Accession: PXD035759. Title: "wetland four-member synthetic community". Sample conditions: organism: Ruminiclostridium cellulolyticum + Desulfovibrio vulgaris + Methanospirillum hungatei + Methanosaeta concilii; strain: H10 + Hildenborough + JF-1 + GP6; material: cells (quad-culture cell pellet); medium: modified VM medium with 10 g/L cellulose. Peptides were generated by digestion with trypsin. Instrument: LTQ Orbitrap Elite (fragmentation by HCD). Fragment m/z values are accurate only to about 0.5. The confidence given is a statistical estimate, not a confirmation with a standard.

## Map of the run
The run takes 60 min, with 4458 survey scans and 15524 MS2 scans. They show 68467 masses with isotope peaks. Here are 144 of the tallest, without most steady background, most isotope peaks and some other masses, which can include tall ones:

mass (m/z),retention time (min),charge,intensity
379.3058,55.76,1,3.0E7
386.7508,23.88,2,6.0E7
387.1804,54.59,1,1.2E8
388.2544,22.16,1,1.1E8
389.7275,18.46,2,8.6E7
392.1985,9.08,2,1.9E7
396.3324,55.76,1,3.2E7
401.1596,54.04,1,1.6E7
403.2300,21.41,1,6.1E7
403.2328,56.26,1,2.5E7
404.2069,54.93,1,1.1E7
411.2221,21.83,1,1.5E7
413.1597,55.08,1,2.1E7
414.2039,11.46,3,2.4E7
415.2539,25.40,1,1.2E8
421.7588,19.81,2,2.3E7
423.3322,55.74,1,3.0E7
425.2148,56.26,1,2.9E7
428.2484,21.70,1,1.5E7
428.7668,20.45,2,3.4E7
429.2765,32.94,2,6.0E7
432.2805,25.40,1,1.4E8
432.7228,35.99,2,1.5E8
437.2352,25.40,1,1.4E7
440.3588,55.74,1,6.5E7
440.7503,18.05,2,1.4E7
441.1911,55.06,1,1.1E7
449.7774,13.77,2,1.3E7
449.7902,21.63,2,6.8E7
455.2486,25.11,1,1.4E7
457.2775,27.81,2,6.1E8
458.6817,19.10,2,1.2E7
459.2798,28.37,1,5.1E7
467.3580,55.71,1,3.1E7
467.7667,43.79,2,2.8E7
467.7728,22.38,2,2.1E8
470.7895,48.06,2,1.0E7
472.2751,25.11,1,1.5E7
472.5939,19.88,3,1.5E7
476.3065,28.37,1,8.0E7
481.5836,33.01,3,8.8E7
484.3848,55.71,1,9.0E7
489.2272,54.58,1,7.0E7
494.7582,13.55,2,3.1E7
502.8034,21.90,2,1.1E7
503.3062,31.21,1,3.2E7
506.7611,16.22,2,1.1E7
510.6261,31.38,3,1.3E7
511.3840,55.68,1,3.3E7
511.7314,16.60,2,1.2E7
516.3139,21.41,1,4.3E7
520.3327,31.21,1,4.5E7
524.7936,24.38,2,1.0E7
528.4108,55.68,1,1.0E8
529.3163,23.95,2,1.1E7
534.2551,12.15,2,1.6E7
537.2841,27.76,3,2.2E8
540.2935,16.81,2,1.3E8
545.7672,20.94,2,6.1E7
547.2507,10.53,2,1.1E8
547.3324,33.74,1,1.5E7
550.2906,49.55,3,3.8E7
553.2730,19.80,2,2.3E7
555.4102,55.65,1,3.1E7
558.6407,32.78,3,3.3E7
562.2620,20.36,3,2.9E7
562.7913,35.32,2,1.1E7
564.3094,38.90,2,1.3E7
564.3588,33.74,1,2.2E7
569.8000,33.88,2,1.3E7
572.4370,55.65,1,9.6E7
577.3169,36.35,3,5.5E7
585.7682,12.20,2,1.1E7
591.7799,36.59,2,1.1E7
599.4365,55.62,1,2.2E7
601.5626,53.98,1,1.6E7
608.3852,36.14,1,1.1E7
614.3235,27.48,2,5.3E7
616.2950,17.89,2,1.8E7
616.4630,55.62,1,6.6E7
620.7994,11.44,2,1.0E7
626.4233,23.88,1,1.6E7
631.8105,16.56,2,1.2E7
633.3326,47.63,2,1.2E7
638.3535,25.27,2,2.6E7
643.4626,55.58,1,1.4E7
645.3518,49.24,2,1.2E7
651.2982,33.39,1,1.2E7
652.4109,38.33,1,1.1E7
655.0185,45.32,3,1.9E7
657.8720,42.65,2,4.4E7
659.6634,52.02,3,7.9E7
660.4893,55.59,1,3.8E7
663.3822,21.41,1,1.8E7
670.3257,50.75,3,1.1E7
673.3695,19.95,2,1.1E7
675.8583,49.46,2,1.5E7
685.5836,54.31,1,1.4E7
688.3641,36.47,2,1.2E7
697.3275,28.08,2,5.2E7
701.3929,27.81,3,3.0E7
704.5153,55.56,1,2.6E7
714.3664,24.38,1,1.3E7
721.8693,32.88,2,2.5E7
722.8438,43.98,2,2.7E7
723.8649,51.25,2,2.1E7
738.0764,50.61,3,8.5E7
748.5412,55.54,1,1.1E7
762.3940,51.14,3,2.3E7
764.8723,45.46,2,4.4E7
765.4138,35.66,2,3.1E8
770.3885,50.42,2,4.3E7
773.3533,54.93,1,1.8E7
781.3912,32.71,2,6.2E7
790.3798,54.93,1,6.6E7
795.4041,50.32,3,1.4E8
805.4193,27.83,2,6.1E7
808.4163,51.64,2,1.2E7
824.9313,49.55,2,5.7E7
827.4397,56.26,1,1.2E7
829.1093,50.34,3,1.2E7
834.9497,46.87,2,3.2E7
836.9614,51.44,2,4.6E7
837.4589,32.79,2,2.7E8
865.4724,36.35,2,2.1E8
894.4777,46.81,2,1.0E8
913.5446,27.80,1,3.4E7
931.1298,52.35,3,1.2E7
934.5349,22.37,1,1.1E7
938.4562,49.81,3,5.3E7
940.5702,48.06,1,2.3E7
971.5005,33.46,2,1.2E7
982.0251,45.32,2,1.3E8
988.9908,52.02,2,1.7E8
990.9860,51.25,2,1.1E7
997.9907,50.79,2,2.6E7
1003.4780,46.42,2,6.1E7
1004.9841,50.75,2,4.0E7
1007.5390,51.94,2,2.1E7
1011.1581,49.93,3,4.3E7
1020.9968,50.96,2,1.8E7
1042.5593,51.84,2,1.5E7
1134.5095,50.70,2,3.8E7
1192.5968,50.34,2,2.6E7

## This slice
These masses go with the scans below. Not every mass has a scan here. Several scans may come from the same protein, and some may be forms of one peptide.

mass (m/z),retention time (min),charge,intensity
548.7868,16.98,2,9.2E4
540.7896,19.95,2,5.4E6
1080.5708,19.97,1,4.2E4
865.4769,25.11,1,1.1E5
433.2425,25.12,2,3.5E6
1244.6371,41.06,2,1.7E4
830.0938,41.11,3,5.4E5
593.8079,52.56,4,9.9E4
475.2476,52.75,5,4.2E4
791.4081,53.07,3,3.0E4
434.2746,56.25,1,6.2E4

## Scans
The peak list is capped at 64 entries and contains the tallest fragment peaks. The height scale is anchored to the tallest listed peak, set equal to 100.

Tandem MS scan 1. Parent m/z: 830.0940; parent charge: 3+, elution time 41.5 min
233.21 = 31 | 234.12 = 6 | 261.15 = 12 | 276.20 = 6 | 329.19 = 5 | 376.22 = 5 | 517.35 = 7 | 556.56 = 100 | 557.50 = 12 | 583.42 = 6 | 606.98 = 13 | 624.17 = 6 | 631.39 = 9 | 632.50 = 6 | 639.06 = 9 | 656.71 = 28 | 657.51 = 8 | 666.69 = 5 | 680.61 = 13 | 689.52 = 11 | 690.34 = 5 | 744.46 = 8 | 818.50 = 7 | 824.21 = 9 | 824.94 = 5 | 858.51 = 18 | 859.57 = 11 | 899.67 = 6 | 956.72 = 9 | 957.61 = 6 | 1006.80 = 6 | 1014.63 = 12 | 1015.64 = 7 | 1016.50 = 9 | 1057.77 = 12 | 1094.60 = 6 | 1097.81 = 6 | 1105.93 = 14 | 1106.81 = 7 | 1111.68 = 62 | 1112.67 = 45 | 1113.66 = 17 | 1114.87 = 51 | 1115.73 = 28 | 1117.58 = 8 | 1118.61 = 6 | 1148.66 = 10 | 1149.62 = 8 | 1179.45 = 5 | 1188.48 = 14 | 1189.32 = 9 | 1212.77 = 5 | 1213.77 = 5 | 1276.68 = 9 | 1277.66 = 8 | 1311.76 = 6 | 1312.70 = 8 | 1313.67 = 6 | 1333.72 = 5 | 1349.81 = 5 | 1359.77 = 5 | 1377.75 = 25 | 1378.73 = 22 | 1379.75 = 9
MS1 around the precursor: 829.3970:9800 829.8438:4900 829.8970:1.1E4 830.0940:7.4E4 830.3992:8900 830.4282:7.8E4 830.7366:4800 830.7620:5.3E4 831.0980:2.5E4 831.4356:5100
Shortlist:
  IFDTTLRDGEQTPGVNLNLQEK (near certain, 99%)
From: 2-isopropylmalate synthase (leuA, B8I1T7)
Identified fragments: 556.56 [y10^2], 1111.68 [y10], 1114.87 [y20^2], 1112.67 [y10 M+1], 233.21 [a2], 1377.75 [b12], 1378.73 [b12 M+1], 858.51 [y7], 1188.48 [y21^2], 606.98 [y11^2], 680.61 [b12-H2O^2], 1014.63 [y9], 261.15 [b2], 859.57 [y7 M+1], 689.52 [b12^2], 1148.66 [b10], 1276.68 [b11], 824.21 [precursor-H2O^3], 631.39 [y5], 639.06 [b11^2], 744.46 [y6], 1149.62 [b10 M+1], 1277.66 [b11 M+1], 517.35 [y4], 1015.64 [y9 M+1], 899.67 [y16^2], 1006.80 [y18^2], 1094.60 [y10-NH3], 276.20 [y2], 376.22 [b3], 1212.77 [y11], 1359.77 [b12-H2O]

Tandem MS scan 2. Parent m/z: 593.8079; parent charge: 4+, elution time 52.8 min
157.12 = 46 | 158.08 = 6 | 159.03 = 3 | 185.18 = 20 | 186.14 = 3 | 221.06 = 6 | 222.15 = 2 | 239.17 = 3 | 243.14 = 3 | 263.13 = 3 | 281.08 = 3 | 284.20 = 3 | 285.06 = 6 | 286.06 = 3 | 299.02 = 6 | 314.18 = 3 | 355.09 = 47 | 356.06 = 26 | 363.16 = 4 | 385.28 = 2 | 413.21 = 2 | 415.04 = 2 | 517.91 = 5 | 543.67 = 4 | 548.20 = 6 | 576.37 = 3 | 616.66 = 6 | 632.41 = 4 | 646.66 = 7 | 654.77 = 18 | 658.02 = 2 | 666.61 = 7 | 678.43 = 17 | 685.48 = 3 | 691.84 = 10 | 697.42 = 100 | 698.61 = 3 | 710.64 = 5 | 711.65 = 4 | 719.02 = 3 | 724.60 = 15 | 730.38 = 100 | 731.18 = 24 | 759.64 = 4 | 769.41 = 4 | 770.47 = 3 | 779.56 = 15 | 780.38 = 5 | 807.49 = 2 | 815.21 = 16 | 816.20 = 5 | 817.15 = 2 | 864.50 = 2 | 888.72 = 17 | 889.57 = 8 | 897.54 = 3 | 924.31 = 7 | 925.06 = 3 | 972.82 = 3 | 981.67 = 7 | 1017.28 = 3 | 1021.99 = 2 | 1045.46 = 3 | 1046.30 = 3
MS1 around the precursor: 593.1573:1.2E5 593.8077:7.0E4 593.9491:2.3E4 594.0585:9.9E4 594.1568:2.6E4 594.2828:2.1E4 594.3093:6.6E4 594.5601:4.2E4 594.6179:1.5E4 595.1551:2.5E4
Shortlist:
  AIVGANAFAHESGIHQHGVLSEK (near certain, 99%)
From: 2-isopropylmalate synthase (leuA, B8I1T7)
Identified fragments: 697.42 [y20^3], 730.38 [y21^3], 157.12 [a2], 185.18 [b2], 654.77 [y18^3], 678.43 [y19^3], 888.72 [y16^2], 815.21 [y15^2 or b9], 779.56 [y14^2], 769.41 [y7], 632.41 [y6], 363.16 [y3], 284.20 [b3], 897.54 [y8]

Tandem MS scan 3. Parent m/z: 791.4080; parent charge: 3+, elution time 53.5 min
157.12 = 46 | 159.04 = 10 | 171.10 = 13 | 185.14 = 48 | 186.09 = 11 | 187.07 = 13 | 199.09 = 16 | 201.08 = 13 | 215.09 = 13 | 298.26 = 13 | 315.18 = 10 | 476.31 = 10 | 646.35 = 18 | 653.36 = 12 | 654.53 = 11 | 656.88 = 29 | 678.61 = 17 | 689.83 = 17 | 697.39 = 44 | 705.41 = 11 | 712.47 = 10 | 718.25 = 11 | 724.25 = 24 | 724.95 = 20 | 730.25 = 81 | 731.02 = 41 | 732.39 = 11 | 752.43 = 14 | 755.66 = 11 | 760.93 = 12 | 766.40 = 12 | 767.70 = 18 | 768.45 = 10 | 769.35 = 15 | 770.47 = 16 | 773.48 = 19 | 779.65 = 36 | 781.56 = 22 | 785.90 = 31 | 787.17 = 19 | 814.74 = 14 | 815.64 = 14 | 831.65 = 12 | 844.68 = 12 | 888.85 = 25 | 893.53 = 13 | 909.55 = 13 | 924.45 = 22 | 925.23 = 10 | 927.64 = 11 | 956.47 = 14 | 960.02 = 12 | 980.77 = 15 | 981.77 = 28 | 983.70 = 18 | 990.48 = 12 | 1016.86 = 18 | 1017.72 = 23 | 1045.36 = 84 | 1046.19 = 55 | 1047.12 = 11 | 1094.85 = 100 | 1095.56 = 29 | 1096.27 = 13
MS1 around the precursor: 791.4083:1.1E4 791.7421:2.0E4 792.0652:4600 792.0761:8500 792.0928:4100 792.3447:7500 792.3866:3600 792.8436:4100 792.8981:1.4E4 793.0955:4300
The same neutral mass as scan 2, in a different charge state. Recurring here: that scan's b2, y7, y14^2, y16^2, y20^3 and y21^3.
Shortlist:
  AIVGANAFAHESGIHQHGVLSEK (near certain, 99%)
From: 2-isopropylmalate synthase (leuA, B8I1T7)
Identified fragments: 1094.85 [y21^2], 1045.36 [y20^2], 730.25 [y21^3], 185.14 [b2], 157.12 [a2], 697.39 [y20^3], 779.65 [y14^2], 888.85 [y16^2], 924.45 [y17^2 or a10], 646.35 [y12^2], 1016.86 [y19^2], 769.35 [y7], 752.43 [y7-NH3], 476.31 [y4]

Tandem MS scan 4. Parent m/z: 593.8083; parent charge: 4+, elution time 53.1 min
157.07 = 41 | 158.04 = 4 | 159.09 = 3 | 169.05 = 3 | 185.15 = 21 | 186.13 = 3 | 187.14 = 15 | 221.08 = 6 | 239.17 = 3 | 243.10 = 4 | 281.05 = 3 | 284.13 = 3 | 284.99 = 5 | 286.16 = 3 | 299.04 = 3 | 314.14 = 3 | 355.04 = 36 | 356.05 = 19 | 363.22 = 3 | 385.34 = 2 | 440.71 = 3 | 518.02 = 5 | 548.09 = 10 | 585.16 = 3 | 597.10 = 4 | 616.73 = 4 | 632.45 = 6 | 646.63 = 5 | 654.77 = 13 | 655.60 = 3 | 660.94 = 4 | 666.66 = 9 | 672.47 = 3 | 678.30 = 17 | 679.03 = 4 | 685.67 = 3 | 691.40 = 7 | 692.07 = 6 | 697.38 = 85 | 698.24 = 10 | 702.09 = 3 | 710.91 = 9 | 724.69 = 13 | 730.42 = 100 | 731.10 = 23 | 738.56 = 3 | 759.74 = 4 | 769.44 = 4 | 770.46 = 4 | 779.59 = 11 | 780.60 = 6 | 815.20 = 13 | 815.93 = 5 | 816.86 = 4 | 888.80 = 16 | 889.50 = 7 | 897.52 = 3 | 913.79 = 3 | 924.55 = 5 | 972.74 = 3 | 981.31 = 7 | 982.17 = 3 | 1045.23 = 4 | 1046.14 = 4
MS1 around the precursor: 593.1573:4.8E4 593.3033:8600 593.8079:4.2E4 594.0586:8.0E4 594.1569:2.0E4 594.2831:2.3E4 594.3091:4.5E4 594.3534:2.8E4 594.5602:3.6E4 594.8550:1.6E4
Same precursor as scan 2 and at about the same time. Shared peaks include that scan's y7, y8, y14^2, y16^2, y18^3, y19^3, y20^3 and y21^3.
Shortlist:
  AIVGANAFAHESGIHQHGVLSEK (near certain, 99%)
From: 2-isopropylmalate synthase (leuA, B8I1T7)
Identified fragments: 730.42 [y21^3], 697.38 [y20^3], 157.07 [a2], 185.15 [b2], 678.30 [y19^3], 888.80 [y16^2], 815.20 [y15^2], 654.77 [y18^3], 779.59 [y14^2], 710.91 [y13^2], 632.45 [y6], 769.44 [y7], 1045.23 [y20^2], 897.52 [y8], 284.13 [b3], 738.56 [b15^2], 363.22 [y3]

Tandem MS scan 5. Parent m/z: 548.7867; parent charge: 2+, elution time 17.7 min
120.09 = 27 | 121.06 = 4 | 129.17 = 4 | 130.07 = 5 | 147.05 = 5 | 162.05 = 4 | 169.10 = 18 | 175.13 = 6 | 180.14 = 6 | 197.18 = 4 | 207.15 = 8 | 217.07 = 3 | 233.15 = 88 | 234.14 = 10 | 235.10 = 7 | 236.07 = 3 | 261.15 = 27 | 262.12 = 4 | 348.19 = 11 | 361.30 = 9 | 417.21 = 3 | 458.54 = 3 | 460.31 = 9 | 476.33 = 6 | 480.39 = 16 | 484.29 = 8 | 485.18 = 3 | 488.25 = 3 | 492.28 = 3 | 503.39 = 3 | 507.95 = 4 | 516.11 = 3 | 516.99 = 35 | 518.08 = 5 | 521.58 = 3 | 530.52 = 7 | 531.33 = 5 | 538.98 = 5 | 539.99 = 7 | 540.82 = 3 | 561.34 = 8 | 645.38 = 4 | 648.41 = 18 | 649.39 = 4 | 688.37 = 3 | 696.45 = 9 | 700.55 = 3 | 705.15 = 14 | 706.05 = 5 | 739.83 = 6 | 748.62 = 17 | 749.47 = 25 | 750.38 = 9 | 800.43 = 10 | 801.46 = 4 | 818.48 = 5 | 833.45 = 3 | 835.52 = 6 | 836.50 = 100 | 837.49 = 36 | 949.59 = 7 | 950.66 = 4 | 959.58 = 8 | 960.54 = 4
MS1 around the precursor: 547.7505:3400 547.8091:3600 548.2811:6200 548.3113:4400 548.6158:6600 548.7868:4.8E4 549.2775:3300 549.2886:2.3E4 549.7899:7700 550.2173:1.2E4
Shortlist:
  M(ox)ISTSTVSVR (near certain, 99%)
From: 2-isopropylmalate synthase (leuA, B8I1T7)
Identified fragments: 836.50 [y8], 233.15 [a2], 837.49 [y8 M+1], 261.15 [b2], 120.09 [a1], 749.47 [y7], 648.41 [y6], 348.19 [b3], 750.38 [y7 M+1], 361.30 [y3], 460.31 [y4], 561.34 [y5], 949.59 [y9], 175.13 [y1], 818.48 [y8-H2O], 649.39 [y6 M+1], 950.66 [y9 M+1]

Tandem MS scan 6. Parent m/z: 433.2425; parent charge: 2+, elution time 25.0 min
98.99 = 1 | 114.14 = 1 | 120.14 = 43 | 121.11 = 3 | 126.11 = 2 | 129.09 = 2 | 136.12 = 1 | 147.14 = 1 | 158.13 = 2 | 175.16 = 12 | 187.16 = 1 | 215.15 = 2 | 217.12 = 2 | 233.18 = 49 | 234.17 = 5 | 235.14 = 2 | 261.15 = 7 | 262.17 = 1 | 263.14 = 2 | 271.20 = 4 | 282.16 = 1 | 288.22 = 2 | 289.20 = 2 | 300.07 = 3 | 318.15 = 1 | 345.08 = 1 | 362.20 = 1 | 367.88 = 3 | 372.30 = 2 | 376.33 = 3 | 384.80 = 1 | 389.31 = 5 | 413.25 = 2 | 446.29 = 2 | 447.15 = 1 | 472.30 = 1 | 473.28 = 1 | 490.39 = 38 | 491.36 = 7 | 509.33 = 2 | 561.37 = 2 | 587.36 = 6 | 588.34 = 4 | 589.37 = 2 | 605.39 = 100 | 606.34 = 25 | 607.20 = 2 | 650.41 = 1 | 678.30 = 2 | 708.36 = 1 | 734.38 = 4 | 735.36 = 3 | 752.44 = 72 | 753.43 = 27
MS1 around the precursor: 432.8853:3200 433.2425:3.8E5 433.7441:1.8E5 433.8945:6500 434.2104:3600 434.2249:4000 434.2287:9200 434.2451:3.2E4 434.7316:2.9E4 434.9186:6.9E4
Shortlist:
  IFDTTLR (near certain, 99%)
From: 2-isopropylmalate synthase (leuA, B8I1T7)
Identified fragments: 605.39 [y5], 752.44 [y6], 233.18 [a2], 120.14 [imm(F)], 490.39 [y4], 753.43 [y6 M+1], 606.34 [y5 M+1], 175.16 [y1], 491.36 [y4 M+1], 261.15 [b2], 587.36 [y5-H2O], 389.31 [y3], 271.20 [y2-NH3], 734.38 [y6-H2O], 367.88 [y6-H2O^2], 376.33 [b3], 372.30 [y3-NH3]

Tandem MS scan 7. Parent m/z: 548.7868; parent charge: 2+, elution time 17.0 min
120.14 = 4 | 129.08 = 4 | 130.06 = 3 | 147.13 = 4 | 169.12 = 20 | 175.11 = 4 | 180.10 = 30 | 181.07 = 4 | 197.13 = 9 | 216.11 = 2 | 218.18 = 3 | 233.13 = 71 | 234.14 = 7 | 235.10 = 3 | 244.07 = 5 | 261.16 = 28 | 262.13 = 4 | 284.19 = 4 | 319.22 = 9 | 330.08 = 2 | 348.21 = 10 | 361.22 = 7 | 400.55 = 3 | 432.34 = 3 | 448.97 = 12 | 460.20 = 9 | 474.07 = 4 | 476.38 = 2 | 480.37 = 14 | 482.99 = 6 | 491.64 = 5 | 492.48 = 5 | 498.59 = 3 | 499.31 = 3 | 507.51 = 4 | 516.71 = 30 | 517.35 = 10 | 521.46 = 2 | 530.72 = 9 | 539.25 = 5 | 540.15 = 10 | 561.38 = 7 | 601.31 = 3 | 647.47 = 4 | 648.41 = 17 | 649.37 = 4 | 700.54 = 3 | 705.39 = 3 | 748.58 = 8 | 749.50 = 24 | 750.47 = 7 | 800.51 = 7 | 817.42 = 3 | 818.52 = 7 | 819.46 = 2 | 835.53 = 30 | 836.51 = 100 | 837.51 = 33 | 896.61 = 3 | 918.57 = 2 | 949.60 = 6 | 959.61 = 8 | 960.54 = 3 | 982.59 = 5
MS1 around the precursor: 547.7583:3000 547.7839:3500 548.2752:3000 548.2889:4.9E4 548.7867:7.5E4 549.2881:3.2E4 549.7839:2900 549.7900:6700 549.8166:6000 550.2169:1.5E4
Same precursor as scan 5. Recurring here: scan 5's y1, y3, y4, y5, y6, y7, y8 and y9.
Shortlist:
  M(ox)ISTSTVSVR (near certain, 99%)
From: 2-isopropylmalate synthase (leuA, B8I1T7)
Identified fragments: 836.51 [y8], 233.13 [a2], 837.51 [y8 M+1], 261.16 [b2], 749.50 [y7], 648.41 [y6], 348.21 [b3], 540.15 [precursor-H2O^2], 460.20 [y4], 750.47 [y7 M+1], 818.52 [y8-H2O], 561.38 [y5], 361.22 [y3], 949.60 [y9], 120.14 [a1], 649.37 [y6 M+1], 175.11 [y1]

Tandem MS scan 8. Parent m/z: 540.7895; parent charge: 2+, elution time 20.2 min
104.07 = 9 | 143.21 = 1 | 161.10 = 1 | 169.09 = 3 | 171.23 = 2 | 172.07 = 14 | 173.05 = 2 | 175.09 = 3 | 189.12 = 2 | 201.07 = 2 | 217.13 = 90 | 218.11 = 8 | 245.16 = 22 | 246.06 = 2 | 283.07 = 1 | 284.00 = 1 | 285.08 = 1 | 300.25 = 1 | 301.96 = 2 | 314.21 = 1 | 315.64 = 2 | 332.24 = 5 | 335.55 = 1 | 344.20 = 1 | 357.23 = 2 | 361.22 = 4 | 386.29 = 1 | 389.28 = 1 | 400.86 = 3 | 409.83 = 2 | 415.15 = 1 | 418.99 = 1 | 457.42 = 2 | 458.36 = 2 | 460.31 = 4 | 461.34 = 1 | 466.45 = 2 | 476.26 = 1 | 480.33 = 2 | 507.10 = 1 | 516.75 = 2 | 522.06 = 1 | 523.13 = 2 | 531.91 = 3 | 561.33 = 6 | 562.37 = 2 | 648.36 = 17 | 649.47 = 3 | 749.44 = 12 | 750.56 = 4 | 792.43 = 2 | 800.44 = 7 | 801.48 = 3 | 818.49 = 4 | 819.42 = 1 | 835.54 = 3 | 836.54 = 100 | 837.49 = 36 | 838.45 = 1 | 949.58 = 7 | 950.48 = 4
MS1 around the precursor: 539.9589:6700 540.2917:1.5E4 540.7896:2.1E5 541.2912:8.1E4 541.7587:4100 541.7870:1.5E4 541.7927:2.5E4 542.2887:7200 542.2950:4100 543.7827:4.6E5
Compared with scan 5, the neutral mass is about 15.99 Da lighter. Recurring here: that scan's y1, y3, y4, y5, y6, y7, y8 and y9. Shifted by that mass: that scan's b2 to 245.16, b3 to 332.24.
Shortlist:
  MISTSTVSVR (near certain, 99%)
From: 2-isopropylmalate synthase (leuA, B8I1T7)
Identified fragments: 836.54 [y8], 217.13 [a2], 837.49 [y8 M+1], 245.16 [b2], 648.36 [y6], 749.44 [y7], 949.58 [y9], 561.33 [y5], 332.24 [b3], 750.56 [y7 M+1], 361.22 [y3], 460.31 [y4], 818.49 [y8-H2O], 950.48 [y9 M+1], 649.47 [y6 M+1], 175.09 [y1], 531.91 [precursor-H2O^2], 562.37 [y5 M+1], 461.34 [y4 M+1]

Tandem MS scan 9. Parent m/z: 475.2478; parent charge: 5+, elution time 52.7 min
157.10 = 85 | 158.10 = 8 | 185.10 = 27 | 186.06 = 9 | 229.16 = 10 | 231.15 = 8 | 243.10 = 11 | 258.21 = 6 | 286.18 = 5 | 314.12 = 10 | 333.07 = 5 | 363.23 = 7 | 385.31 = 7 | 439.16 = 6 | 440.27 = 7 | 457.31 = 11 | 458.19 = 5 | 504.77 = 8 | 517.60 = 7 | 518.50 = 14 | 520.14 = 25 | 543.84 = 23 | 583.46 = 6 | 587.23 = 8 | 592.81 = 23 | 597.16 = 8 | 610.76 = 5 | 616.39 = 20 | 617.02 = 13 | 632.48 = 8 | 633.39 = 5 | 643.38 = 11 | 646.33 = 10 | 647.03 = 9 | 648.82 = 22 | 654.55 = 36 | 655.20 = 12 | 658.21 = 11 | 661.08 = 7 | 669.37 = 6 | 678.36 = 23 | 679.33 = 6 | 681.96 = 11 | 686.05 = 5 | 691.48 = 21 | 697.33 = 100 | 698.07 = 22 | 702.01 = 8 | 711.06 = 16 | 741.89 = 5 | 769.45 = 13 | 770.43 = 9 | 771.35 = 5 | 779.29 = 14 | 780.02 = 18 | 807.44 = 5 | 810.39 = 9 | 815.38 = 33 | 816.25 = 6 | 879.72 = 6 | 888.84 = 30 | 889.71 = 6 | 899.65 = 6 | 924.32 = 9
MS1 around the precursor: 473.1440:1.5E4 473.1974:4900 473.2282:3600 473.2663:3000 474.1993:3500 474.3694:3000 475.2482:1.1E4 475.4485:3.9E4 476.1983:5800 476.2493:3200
Same neutral mass as scan 2, at another charge and at about the same time. Recurring here: scan 2's b2, y3, y6, y7, y14^2, y16^2, y18^3 and y20^3.
Shortlist:
  AIVGANAFAHESGIHQHGVLSEK (near certain, 99%)
From: 2-isopropylmalate synthase (leuA, B8I1T7)
Identified fragments: 697.33 [y20^3], 157.10 [a2], 654.55 [y18^3], 815.38 [b9 or y15^2], 888.84 [y16^2], 185.10 [b2], 520.14 [y14^3], 592.81 [y16^3], 543.84 [y15^3], 711.06 [y13^2], 779.29 [y14^2], 769.45 [y7], 646.33 [y12^2], 632.48 [y6], 702.01 [y13-H2O^2], 597.16 [b7], 363.23 [y3], 385.31 [y7^2], 899.65 [b18^2], 258.21 [y2-H2O]

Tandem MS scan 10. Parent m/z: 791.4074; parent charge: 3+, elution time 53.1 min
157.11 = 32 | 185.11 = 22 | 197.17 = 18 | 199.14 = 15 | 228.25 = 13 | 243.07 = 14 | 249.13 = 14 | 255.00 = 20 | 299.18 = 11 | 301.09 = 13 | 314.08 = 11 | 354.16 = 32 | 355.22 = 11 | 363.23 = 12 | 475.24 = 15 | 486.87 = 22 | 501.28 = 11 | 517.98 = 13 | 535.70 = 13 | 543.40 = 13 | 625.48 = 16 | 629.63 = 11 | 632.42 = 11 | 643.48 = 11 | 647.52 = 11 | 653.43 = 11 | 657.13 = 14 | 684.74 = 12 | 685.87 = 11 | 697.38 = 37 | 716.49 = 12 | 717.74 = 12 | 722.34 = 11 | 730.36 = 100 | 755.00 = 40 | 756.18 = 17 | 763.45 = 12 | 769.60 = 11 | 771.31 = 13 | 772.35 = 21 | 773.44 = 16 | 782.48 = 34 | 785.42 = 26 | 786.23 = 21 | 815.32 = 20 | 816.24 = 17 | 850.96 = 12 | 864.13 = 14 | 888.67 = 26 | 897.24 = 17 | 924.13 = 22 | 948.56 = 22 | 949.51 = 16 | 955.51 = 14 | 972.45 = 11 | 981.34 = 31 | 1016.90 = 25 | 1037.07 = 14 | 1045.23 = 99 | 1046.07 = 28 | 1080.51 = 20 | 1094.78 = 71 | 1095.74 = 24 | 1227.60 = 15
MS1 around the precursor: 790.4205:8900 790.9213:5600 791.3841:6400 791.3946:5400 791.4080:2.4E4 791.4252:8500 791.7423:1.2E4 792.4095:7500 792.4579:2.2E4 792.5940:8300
The same precursor as scan 3 and at about the same time. The peaks in common include scan 3's b2, y7, y16^2, y19^2, y20^2, y20^3, y21^2 and y21^3.
Shortlist:
  AIVGANAFAHESGIHQHGVLSEK (near certain, 99%)
From: 2-isopropylmalate synthase (leuA, B8I1T7)
Identified fragments: 730.36 [y21^3], 1045.23 [y20^2], 1094.78 [y21^2], 697.38 [y20^3], 157.11 [a2], 981.34 [y18^2], 888.67 [y16^2], 785.42 [precursor-H2O^3], 1016.90 [y19^2], 185.11 [b2], 924.13 [y17^2], 815.32 [b9 or y15^2], 517.98 [y9^2], 363.23 [y3], 769.60 [y7], 632.42 [y6]

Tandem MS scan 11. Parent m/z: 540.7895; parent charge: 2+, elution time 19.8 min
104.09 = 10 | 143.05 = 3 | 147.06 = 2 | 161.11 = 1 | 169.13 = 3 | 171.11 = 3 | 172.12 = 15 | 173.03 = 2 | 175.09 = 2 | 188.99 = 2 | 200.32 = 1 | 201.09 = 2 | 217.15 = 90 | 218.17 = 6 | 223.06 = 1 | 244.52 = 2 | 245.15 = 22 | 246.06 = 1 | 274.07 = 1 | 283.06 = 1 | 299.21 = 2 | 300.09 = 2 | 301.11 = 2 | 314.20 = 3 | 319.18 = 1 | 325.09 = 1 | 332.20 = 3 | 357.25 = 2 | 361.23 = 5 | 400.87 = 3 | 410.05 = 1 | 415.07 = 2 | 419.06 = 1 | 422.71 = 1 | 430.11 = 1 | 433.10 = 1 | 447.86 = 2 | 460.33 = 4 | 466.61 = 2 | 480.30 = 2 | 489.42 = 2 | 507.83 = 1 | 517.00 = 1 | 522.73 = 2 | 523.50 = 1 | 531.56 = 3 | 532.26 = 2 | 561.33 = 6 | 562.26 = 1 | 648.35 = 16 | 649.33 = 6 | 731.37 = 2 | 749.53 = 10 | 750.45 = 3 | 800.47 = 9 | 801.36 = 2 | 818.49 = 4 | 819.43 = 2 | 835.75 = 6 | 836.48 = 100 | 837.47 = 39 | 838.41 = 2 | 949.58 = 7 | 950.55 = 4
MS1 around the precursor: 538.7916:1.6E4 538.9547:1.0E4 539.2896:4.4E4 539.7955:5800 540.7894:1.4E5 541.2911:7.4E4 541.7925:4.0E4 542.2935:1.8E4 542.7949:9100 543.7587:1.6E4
Same precursor as scan 8 and at about the same time. The peaks in common include scan 8's y1, y3, y4, y5, y6, y7, y8 and y9.
Shortlist:
  MISTSTVSVR (near certain, 99%)
From: 2-isopropylmalate synthase (leuA, B8I1T7)
Identified fragments: 836.48 [y8], 217.15 [a2], 837.47 [y8 M+1], 245.15 [b2], 648.35 [y6], 749.53 [y7], 949.58 [y9], 561.33 [y5], 649.33 [y6 M+1], 361.23 [y3], 460.33 [y4], 950.55 [y9 M+1], 818.49 [y8-H2O], 332.20 [b3], 750.45 [y7 M+1], 314.20 [b3-H2O], 175.09 [y1], 562.26 [y5 M+1]

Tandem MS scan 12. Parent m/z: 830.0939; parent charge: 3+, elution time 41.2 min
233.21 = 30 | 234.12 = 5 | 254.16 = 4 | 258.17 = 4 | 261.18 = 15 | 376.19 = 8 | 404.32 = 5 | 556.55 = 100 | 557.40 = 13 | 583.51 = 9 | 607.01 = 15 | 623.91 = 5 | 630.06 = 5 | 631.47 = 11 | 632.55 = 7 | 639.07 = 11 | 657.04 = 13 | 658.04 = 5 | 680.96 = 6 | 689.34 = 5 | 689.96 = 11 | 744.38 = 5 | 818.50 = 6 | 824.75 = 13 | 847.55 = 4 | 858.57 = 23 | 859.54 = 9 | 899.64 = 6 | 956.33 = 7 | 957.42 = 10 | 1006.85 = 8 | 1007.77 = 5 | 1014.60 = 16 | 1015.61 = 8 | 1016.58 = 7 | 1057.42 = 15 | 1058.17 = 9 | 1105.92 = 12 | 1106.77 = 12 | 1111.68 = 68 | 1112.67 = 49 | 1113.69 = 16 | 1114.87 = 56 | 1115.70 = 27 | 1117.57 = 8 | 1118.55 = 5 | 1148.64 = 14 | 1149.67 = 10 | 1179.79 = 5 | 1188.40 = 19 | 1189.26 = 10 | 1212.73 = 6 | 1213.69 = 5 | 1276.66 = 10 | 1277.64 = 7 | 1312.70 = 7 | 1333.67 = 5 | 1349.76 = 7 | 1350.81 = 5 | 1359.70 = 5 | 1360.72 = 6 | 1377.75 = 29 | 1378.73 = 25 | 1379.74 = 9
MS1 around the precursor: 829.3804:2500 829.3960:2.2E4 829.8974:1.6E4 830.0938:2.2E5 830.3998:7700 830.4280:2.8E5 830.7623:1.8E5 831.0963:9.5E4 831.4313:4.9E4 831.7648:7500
Same precursor as scan 1 and at about the same time. The peaks in common include that scan's y10, y10^2, y11, y11^2, y16^2, y18^2, y20^2 and y21^2.
Shortlist:
  IFDTTLRDGEQTPGVNLNLQEK (near certain, 99%)
From: 2-isopropylmalate synthase (leuA, B8I1T7)
Identified fragments: 556.55 [y10^2], 1111.68 [y10], 1114.87 [y20^2], 1112.67 [y10 M+1], 233.21 [a2], 1377.75 [b12], 1378.73 [b12 M+1], 858.57 [y7], 1188.40 [y21^2], 1014.60 [y9], 607.01 [y11^2], 1057.42 [y19^2], 261.18 [b2], 1148.64 [b10], 631.47 [y5], 639.07 [b11^2], 1149.67 [b10 M+1], 1276.66 [b11], 859.54 [y7 M+1], 376.19 [b3], 1015.61 [y9 M+1], 1006.85 [y18^2], 1277.64 [b11 M+1], 956.33 [y17^2], 1360.72 [b12-NH3], 1212.73 [y11], 899.64 [y16^2], 689.34 [b12^2], 1359.70 [b12-H2O], 744.38 [y6], 404.32 [y3], 630.06 [b11-H2O^2], 1213.69 [y11 M+1], 258.17 [y2-H2O], 847.55 [b7]

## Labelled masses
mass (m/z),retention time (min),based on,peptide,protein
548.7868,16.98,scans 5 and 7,M(ox)ISTSTVSVR,leuA
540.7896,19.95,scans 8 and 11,MISTSTVSVR,leuA
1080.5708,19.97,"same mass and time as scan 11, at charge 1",MISTSTVSVR,leuA
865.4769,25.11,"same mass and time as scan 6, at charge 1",IFDTTLR,leuA
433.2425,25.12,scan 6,IFDTTLR,leuA
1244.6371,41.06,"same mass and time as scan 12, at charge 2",IFDTTLRDGEQTPGVNLNLQEK,leuA
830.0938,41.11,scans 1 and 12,IFDTTLRDGEQTPGVNLNLQEK,leuA
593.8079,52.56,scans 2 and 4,AIVGANAFAHESGIHQHGVLSEK,leuA
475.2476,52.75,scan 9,AIVGANAFAHESGIHQHGVLSEK,leuA
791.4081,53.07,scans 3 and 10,AIVGANAFAHESGIHQHGVLSEK,leuA
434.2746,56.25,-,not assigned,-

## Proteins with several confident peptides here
- Scans 1, 2, 3, 4, 5, 6, 7, 8, 9, 10, 11 and 12: 4 peptides of 2-isopropylmalate synthase (leuA, B8I1T7). These scans cover residues 7-28, 286-308 and 402-411 of its 508 residues.